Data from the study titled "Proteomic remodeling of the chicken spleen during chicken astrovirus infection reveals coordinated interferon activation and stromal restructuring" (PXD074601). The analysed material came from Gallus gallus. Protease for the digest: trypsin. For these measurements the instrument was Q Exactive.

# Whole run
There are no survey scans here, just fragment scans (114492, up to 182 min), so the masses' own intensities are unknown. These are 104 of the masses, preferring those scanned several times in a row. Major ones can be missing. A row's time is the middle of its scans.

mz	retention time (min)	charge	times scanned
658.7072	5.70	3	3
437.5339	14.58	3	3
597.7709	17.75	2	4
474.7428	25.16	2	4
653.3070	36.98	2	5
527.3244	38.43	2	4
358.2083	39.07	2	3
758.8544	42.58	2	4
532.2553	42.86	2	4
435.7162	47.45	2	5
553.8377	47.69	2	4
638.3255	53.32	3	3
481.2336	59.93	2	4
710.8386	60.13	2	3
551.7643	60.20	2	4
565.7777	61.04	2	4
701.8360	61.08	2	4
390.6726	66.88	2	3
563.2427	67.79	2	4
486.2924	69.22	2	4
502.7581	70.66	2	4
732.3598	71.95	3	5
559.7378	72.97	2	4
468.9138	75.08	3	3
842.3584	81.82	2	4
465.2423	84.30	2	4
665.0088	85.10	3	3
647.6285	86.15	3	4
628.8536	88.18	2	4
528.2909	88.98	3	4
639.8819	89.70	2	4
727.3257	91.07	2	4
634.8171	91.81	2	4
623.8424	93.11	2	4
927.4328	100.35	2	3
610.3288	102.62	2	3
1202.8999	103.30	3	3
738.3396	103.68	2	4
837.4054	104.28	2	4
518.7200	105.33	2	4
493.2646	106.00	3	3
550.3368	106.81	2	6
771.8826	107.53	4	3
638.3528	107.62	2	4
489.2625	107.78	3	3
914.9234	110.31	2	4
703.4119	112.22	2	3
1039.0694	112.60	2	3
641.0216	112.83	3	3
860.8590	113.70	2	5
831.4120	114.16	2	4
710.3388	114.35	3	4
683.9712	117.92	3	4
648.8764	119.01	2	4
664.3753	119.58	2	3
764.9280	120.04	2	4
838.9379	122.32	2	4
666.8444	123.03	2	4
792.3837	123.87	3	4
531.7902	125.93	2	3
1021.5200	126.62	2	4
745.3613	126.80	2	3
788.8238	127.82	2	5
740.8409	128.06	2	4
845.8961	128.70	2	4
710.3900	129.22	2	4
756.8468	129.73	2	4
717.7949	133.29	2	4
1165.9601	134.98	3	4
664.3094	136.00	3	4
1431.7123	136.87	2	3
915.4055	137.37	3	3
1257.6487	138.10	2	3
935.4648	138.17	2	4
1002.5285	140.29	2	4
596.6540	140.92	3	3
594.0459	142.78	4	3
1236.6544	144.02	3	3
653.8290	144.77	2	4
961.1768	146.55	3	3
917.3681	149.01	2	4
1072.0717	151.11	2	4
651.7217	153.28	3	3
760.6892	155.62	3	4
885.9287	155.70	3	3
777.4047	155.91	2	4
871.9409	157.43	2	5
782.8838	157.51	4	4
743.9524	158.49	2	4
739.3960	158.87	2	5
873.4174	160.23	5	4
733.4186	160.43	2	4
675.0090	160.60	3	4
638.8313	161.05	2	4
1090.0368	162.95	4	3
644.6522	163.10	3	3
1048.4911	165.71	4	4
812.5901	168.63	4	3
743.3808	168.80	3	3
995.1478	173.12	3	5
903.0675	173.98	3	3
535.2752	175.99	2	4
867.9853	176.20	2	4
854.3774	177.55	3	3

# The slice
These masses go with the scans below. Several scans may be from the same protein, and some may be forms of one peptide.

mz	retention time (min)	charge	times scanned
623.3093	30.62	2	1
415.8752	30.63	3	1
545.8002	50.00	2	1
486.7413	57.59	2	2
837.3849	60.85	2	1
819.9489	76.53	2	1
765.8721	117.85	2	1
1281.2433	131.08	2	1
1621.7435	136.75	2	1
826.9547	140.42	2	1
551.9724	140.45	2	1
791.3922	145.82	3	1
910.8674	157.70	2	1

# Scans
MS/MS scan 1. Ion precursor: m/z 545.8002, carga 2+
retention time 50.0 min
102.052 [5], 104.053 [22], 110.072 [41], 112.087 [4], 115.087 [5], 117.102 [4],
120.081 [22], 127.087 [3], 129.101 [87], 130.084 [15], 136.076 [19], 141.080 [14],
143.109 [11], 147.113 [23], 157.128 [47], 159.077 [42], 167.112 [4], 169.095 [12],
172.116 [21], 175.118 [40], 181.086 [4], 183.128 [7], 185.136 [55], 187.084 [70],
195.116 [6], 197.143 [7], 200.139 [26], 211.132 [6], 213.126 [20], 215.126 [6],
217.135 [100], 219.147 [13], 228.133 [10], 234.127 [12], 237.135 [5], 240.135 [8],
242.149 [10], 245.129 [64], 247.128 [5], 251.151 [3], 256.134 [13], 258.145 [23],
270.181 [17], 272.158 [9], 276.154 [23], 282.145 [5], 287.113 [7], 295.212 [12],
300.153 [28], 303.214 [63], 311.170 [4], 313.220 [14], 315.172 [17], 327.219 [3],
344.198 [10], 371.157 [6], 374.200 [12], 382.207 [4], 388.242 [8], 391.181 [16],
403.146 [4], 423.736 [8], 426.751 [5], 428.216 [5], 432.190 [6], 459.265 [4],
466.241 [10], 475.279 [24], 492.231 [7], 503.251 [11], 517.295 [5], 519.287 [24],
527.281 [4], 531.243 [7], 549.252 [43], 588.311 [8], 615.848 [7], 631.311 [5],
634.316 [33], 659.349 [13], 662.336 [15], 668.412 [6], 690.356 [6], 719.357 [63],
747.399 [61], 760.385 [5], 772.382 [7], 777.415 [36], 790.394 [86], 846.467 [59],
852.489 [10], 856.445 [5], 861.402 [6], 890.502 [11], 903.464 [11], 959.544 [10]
Sequence: MLVLDTDKR 0.99
Assigned peaks: 217.135: a2, 245.129: b2, 303.214: y2, 747.399: y6, 846.467: y7, 175.118: y1, 634.316: y5, 519.287: y4, 104.053: immonium M, 374.200: y6(2+), 959.544: y8, 344.198: b3, 423.736: y7(2+), 112.087: immonium R-NH3
Apparently also in the isolation window: DAIAGIGTDEK (2+, m/z 545.27): 147.113: y1, 276.154: y2, 300.153: b3, 391.181: y3, 492.231: y4, 549.252: y5, 662.336: y6, 719.357: y7, 790.394: y8

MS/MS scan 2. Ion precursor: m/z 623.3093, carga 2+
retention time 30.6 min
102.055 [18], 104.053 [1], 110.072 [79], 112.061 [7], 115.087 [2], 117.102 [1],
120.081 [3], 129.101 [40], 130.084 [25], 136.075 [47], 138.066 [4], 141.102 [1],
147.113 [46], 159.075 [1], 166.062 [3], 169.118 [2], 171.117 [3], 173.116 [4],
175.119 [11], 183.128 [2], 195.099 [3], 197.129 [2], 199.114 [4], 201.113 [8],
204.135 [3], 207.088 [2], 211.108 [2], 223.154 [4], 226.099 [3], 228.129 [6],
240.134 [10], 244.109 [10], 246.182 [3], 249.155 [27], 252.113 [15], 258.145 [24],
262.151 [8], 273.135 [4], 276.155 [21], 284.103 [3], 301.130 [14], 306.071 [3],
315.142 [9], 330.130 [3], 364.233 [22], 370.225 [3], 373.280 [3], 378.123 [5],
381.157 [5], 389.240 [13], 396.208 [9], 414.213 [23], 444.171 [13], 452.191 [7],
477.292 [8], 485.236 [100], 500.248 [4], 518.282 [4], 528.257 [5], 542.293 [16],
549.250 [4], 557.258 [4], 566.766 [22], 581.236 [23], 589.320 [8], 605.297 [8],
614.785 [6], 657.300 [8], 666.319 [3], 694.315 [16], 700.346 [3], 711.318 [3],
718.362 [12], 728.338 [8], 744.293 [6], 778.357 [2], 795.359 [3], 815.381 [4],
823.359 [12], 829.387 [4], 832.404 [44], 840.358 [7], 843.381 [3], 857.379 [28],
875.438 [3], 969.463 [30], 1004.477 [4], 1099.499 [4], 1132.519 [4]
Sequence: LYHNEAEIEK 0.99
Assigned peaks: 485.236: y8(2+), 110.072: immonium H, 136.075: immonium Y, 147.113: y1, 832.404: y7, 129.101: y1-H2O, 969.463: y8, 857.379: b7, 130.084: y1-NH3, 258.145: y2-H2O, 414.213: b3, 566.766: y9(2+), 276.155: y2, 102.055: immonium E, 301.130: int. YH, 389.240: y3, 444.171: int. NEAE, 718.362: y6, 728.338: b6, 589.320: y5, 657.300: b5, 452.191: int. HNEA, 840.358: b7-NH3, 528.257: b4, 518.282: y4, 815.381: y7-NH3, 829.387: a7, 1132.519: y9, 273.135: int. YH-CO, 1099.499: b9, 700.346: y6-H2O, 330.130: int. EAE

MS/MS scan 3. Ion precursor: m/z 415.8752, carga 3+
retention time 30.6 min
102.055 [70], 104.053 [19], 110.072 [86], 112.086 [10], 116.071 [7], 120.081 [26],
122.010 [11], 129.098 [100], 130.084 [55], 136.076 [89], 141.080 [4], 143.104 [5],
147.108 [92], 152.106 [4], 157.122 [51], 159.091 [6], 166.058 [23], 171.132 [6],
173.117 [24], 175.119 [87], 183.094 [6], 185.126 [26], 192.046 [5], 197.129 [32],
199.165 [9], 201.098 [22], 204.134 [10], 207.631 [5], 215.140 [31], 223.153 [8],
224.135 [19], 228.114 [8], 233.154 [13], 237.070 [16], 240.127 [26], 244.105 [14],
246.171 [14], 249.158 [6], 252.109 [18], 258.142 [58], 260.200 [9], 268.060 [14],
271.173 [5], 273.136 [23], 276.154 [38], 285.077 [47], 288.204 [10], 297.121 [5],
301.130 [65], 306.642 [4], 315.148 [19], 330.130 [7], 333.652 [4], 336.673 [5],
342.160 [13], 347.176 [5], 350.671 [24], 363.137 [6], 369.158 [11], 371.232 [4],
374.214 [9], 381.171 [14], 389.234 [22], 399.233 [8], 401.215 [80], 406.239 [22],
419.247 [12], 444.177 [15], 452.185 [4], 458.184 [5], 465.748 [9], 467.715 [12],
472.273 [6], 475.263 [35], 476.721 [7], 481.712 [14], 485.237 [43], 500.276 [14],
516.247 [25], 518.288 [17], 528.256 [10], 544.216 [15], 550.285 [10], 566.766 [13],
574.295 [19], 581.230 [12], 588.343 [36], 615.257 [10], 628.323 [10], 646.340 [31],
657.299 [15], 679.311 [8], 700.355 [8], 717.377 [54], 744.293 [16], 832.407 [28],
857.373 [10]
The same neutral mass as scan 2, in a different charge state and at about the same time. Shared peaks include scan 2's b5, b7, y2, y3, y4, y7, y8(2+) and y9(2+).
Sequence: LYHNEAEIEK 0.99
Assigned peaks: 136.076: immonium Y, 110.072: immonium H, 102.055: immonium E, 258.142: y2-H2O, 485.237: y8(2+), 276.154: y2, 832.407: y7, 389.234: y3, 518.288: y4, 544.216: int. YHNE, 657.299: b5, 500.276: y4-H2O, 566.766: y9(2+), 857.373: b7, 528.256: b4, 700.355: y6-H2O, 330.130: int. EAE, 476.721: b8-H2O(2+), 249.158: a2, 452.185: int. HNEA, 371.232: y3-H2O

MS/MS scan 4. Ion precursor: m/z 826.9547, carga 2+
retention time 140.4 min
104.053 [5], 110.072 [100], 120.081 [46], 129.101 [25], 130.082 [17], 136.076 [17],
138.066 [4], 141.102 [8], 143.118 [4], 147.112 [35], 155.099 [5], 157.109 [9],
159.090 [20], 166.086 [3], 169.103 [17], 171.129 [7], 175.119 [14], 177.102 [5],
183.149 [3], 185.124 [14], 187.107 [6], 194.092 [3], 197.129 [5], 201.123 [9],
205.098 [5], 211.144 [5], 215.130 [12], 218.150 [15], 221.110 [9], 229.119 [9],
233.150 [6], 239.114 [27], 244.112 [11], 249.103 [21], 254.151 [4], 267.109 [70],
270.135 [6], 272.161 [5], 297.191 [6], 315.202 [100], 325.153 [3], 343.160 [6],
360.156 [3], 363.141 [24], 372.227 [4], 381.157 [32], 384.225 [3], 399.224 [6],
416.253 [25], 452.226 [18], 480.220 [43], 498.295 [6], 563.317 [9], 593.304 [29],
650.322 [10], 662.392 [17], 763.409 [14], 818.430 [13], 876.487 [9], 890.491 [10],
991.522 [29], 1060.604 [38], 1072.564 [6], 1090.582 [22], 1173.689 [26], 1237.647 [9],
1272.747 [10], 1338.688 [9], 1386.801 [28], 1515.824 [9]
Sequence: HENVIGLLDVFTPAK 0.99
Assigned peaks: 315.202: y3, 110.072: immonium H, 267.109: b2, 120.081: immonium F, 480.220: b4, 1060.604: y10, 147.112: y1, 381.157: b3, 593.304: b5, 991.522: b9, 1386.801: y13, 239.114: a2, 1173.689: y11, 129.101: y1-H2O, 416.253: y4, 363.141: b3-H2O, 1090.582: b10, 452.226: a4, 662.392: y6, 218.150: y2, 763.409: b7, 818.430: precursor-NH3(2+), 650.322: b6, 1272.747: y12, 890.491: y8, 563.317: y5, 1338.688: b12, 1515.824: y14, 201.123: y2-NH3, 876.487: b8, 229.119: int. LD, 1237.647: b11, 399.224: y4-NH3, 1072.564: b10-H2O, 343.160: int. ENV, 297.191: y3-H2O, 384.225: int. NVIG, 325.153: int. ENV-H2O

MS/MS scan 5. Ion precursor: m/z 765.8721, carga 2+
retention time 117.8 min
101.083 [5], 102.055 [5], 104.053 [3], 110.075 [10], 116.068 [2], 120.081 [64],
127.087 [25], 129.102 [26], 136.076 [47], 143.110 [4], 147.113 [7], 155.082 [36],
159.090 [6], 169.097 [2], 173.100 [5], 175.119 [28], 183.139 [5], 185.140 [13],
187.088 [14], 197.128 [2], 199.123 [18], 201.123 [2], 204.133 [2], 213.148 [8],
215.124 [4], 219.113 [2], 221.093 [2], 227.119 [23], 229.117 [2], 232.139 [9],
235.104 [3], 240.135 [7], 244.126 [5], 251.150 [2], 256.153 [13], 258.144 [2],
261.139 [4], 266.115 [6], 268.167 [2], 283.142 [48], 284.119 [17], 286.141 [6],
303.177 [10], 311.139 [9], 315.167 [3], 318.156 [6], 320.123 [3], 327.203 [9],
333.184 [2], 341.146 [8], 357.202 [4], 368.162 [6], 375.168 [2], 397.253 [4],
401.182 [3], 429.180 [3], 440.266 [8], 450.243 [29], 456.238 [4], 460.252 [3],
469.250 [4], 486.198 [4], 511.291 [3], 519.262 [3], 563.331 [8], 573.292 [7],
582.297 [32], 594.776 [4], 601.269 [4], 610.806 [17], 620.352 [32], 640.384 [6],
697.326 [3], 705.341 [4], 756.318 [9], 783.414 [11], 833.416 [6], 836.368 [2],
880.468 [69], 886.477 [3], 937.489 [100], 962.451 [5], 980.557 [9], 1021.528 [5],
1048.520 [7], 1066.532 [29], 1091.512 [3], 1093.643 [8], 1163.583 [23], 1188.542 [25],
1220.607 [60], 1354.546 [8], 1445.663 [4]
Sequence: FYGPEGPYGIFAGR 0.99
Assigned peaks: 937.489: y9, 880.468: y8, 120.081: immonium F, 1220.607: y12, 283.142: a2, 136.076: immonium Y, 155.082: int. GP, 620.352: y6, 582.297: y11(2+), 1066.532: y10, 450.243: y4, 175.119: y1, 127.087: int. GP-CO, 1163.583: y11, 610.806: y12(2+), 783.414: y7, 303.177: y3, 311.139: b2, 232.139: y2, 341.146: int. GPEG, 563.331: y5, 573.292: y11-H2O(2+), 1048.520: y10-H2O, 368.162: b3, 102.055: immonium E, 469.250: y9(2+), 221.093: int. YG, 219.113: int. FA, 375.168: int. GPYG

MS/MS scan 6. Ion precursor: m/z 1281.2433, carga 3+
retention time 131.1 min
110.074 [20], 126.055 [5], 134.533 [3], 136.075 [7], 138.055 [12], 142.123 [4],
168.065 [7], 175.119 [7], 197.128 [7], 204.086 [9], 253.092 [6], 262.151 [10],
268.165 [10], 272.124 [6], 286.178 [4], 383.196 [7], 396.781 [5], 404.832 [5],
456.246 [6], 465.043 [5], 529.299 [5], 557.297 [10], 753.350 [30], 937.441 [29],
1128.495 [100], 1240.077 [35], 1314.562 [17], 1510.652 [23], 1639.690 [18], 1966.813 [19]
Sequence: ITAAEALAHAYFAQYHDPDDEPVADPYDQSFESR with an M+2 precursor 0.90
Assigned peaks: 1128.495: y9, 753.350: y6, 937.441: b17(2+), 1510.652: y13, 110.074: immonium H, 1966.813: y17, 1314.562: y11, 557.297: b6, 262.151: y2, 268.165: b3-H2O, 175.119: y1, 136.075: immonium Y, 383.196: int. PVAD, 197.128: b2-H2O, 253.092: int. HD, 272.124: int. AAE, 529.299: a6, 286.178: b3

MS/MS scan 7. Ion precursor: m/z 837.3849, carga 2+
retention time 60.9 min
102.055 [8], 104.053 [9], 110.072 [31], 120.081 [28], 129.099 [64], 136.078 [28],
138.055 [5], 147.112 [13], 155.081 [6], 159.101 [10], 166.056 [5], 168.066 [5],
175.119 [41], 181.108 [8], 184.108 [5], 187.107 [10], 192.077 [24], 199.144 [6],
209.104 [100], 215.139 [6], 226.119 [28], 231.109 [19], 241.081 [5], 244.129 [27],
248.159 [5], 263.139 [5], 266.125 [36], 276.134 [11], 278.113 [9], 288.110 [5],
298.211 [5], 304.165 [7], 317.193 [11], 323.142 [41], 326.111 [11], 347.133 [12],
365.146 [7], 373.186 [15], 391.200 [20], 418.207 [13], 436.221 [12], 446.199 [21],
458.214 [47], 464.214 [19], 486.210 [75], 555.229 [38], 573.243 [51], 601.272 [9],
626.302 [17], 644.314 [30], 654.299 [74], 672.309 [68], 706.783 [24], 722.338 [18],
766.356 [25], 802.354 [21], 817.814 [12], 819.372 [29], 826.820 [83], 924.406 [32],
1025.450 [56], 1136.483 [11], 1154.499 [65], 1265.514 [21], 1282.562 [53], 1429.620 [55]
Sequence: DKFQETSEDFEAAR with an M+1 precursor 0.90
Assigned peaks: 1154.499: y10, 1025.450: y9, 1429.620: y12, 1282.562: y11, 175.119: y1, 924.406: y8, 819.372: y7-H2O, 120.081: immonium F, 226.119: b2-H2O, 244.129: b2, 1265.514: y11-NH3, 391.200: b3, 373.186: b3-H2O, 1136.483: y10-H2O, 317.193: y3, 102.055: immonium E

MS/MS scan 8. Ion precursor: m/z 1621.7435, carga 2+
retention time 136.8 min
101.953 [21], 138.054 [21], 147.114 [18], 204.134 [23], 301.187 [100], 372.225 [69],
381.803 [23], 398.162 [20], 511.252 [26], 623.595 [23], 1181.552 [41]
Sequence: NSSAQAFLGPENPEEPYLDGINYNC(mmts)VAPGK with an M+2 precursor 0.55 or something else 0.45
Assigned peaks: 301.187: y3, 372.225: y4, 1181.552: y11, 204.134: y2, 147.114: y1

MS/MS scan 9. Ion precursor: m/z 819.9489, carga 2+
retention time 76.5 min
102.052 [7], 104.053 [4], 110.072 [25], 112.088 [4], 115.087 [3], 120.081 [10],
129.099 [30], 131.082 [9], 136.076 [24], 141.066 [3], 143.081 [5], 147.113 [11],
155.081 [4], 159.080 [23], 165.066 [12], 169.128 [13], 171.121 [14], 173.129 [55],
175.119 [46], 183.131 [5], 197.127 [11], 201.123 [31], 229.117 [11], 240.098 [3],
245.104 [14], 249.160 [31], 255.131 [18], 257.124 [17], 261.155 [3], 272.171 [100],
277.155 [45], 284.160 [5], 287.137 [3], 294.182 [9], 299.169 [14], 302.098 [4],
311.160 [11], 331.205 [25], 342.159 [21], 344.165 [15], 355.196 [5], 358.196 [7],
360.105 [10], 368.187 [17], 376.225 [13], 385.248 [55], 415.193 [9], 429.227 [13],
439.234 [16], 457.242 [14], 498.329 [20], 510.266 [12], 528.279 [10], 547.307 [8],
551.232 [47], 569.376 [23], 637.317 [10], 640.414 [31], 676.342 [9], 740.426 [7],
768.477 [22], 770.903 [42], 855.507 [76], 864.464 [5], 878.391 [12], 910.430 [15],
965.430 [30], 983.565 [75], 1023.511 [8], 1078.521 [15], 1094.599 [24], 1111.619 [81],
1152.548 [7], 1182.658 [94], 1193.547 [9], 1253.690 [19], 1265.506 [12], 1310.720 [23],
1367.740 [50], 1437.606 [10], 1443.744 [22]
Sequence: SALGGAAQQSQAALLPR 0.99
Assigned peaks: 272.171: y2, 1182.658: y11, 1111.619: y10, 855.507: y8, 983.565: y9, 1367.740: b15, 175.119: y1, 640.414: y6, 1094.599: y10-NH3, 569.376: y5, 1310.720: y13, 768.477: y7, 1253.690: y12, 257.124: int. QQ, 439.234: b6-H2O, 457.242: b6, 510.266: b7-H2O, 528.279: b7, 415.193: int. AQQS, 131.082: a2, 547.307: y10-H2O(2+), 143.081: int. AA, 112.088: immonium R-NH3, 141.066: b2-H2O, 287.137: int. SQA, 115.087: int. AA-CO
Apparently also in the isolation window: SLEDDLSSDTSGHFK (2+, m/z 819.37): 147.113: y1, 201.123: b2, 294.182: y2, 676.342: y6, 965.430: y9, 1078.521: y10, 1193.547: y11, 1437.606: y13

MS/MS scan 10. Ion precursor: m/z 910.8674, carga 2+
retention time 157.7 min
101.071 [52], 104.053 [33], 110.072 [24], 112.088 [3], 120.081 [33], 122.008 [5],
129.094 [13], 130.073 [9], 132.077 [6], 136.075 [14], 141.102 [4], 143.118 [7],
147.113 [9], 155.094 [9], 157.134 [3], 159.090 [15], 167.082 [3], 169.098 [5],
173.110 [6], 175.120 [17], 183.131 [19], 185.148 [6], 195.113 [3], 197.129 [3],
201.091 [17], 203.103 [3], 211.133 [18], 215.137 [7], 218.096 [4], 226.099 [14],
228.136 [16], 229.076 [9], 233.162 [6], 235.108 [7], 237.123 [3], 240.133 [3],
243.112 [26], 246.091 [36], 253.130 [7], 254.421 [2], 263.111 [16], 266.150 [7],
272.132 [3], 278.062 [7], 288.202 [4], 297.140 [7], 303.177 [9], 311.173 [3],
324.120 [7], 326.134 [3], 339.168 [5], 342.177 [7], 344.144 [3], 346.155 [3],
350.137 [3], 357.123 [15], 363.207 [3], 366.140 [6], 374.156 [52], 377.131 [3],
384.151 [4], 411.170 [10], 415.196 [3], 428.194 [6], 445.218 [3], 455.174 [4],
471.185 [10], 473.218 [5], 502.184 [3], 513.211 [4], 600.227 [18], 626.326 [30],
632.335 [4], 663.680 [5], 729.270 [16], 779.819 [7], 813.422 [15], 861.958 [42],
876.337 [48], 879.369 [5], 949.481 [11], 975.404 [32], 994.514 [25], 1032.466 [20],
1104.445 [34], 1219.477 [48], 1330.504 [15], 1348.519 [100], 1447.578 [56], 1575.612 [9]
Sequence: MNQVEDEVFEEFC(mmts)R 0.99
Assigned peaks: 1348.519: y10, 1447.578: y11, 101.071: immonium Q, 876.337: y6, 1219.477: y9, 246.091: b2, 1104.445: y8, 120.081: immonium F, 104.053: immonium M, 975.404: y7, 600.227: y4, 175.120: y1, 729.270: y5, 228.136: int. QV, 1330.504: y10-H2O, 357.123: b3-NH3, 471.185: y3, 779.819: y12-NH3(2+), 324.120: y2, 342.177: int. NQV, 473.218: b4, 218.096: a2, 112.088: immonium R-NH3, 346.155: a3, 326.134: int. VED-H2O, 344.144: int. VED

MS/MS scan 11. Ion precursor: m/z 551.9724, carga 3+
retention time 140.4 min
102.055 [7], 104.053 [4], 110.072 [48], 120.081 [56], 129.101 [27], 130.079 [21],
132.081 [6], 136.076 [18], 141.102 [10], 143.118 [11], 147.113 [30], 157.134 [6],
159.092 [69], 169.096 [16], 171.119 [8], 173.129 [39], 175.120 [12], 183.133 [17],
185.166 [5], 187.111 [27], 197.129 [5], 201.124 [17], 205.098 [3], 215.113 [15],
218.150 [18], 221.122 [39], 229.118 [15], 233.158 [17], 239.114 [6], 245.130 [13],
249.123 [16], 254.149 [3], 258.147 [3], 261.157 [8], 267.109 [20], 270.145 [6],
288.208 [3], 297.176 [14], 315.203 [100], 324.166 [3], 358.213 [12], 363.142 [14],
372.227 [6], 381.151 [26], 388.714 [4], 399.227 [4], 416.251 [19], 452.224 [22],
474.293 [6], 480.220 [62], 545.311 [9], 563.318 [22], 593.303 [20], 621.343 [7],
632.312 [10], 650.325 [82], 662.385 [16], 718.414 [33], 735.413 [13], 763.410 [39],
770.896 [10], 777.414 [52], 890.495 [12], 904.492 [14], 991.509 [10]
Sequence: HENVIGLLDVFTPAK with an M+1 precursor 0.99
Assigned peaks: 315.203: y3, 650.325: b6, 480.220: b4, 120.081: immonium F, 777.414: y7, 110.072: immonium H, 763.410: b7, 147.113: y1, 129.101: y1-H2O, 381.151: b3, 563.318: y5, 452.224: a4, 593.303: b5, 267.109: b2, 416.251: y4, 218.150: y2, 201.124: y2-NH3, 169.096: int. PA, 249.123: int. FT, 662.385: y6, 229.118: int. LD, 363.142: b3-H2O, 735.413: a7, 890.495: y8, 632.312: b6-H2O, 141.102: int. PA-CO, 991.509: b9, 545.311: y5-H2O, 102.055: immonium E, 239.114: a2, 270.145: int. TPA, 399.227: y4-NH3

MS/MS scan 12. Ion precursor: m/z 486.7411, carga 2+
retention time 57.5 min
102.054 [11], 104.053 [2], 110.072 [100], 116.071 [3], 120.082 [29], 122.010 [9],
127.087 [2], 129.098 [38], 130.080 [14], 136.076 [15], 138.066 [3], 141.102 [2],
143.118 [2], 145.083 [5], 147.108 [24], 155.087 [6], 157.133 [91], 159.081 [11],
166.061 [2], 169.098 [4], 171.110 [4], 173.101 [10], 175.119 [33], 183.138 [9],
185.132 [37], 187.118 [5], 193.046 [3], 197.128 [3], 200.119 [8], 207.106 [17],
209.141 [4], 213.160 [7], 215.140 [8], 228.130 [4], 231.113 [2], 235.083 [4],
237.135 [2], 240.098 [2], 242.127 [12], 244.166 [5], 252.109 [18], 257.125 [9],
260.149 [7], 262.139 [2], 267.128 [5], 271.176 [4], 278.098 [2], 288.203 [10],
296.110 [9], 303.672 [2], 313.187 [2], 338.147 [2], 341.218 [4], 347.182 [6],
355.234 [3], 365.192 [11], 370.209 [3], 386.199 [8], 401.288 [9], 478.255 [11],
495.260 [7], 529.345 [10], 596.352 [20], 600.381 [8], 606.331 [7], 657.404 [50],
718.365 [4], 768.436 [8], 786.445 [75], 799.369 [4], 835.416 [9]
Sequence: HNLLQAC(mmts)K 0.95
Assigned peaks: 110.072: immonium H, 252.109: b2, 365.192: b3, 835.416: y7, 296.110: y2, 606.331: b5, 347.182: b3-H2O, 235.083: b2-NH3, 303.672: b5(2+), 278.098: y2-H2O

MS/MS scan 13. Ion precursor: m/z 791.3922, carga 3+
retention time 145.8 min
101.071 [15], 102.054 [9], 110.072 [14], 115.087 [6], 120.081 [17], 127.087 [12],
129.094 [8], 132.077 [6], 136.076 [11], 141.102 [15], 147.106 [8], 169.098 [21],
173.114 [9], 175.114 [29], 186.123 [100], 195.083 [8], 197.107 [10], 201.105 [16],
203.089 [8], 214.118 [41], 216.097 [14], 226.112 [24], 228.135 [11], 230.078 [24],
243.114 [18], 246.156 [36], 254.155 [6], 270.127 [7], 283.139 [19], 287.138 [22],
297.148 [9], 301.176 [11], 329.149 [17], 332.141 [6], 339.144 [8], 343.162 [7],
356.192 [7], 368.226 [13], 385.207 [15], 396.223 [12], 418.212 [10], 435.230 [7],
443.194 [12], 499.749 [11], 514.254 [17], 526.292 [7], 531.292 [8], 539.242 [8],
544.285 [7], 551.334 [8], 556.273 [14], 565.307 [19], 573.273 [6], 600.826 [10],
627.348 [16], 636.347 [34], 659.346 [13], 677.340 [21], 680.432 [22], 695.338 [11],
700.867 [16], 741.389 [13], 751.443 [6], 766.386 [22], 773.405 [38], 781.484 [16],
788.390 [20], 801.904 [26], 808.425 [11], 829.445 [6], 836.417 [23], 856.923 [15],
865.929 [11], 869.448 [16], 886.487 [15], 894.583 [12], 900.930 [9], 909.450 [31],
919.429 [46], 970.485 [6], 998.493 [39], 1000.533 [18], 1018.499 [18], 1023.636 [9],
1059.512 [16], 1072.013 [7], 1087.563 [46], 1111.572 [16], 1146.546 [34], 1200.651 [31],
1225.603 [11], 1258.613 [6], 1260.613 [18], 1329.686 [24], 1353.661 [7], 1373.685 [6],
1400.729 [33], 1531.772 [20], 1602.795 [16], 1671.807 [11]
Sequence: RIDEINQELNQVMEQLGDAR with an M+1 precursor 0.99
Assigned peaks: 919.429: y8, 998.493: b8, 246.156: y2, 1146.546: y10, 677.340: b11(2+), 788.390: y7, 1018.499: y9, 1260.613: y11, 1111.572: b9, 627.348: b5, 869.448: b7, 856.923: b14(2+), 101.071: immonium Q, 741.389: b6, 659.346: y6, 127.087: b2-NH3(2+), 499.749: b8(2+), 1225.603: b10, 102.054: immonium E, 531.292: y5, 435.230: b7(2+), 1353.661: b11, 356.192: int. INQ, 1373.685: y12

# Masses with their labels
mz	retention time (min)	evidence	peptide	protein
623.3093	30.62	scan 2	LYHNEAEIEK	SMC1
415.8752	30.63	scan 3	LYHNEAEIEK	SMC1
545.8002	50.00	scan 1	MLVLDTDKR	MAPK14
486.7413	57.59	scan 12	HNLLQAC(mmts)K	SMC1
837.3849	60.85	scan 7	DKFQETSEDFEAAR with an M+1 precursor	SMC1
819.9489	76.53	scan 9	SALGGAAQQSQAALLPR	PGRMC2
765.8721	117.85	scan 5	FYGPEGPYGIFAGR	PGRMC2
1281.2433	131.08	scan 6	ITAAEALAHAYFAQYHDPDDEPVADPYDQSFESR with an M+2 precursor	MAPK14
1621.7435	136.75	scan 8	NSSAQAFLGPENPEEPYLDGINYNC(mmts)VAPGK with an M+2 precursor (uncertain)	SMC1, if the peptide is right
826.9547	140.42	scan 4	HENVIGLLDVFTPAK	MAPK14
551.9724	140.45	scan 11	HENVIGLLDVFTPAK with an M+1 precursor	MAPK14
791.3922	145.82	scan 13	RIDEINQELNQVMEQLGDAR with an M+1 precursor	SMC1
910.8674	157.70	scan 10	MNQVEDEVFEEFC(mmts)R	SMC1

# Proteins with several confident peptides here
- Scans 1, 4, 6 and 11: 3 peptides of mitogen-activated protein kinase (MAPK14, A0A1D5PIQ5). These scans cover residues 80-94 and 288-330 of its 360 residues.
- Scans 2, 3, 7, 10, 12 and 13: 5 peptides of Structural maintenance of chromosomes protein (SMC1, Q8AWB7). These scans cover residues 228-237, 469-488, 769-782, 927-934 and 1037-1050 of its 1234 residues. Scan 8 may belong here too.
- Scans 5 and 9: 2 peptides of Progesterone receptor membrane component 2 (PGRMC2, Q5ZLX0). These scans cover residues 53-69 and 108-121 of its 195 residues.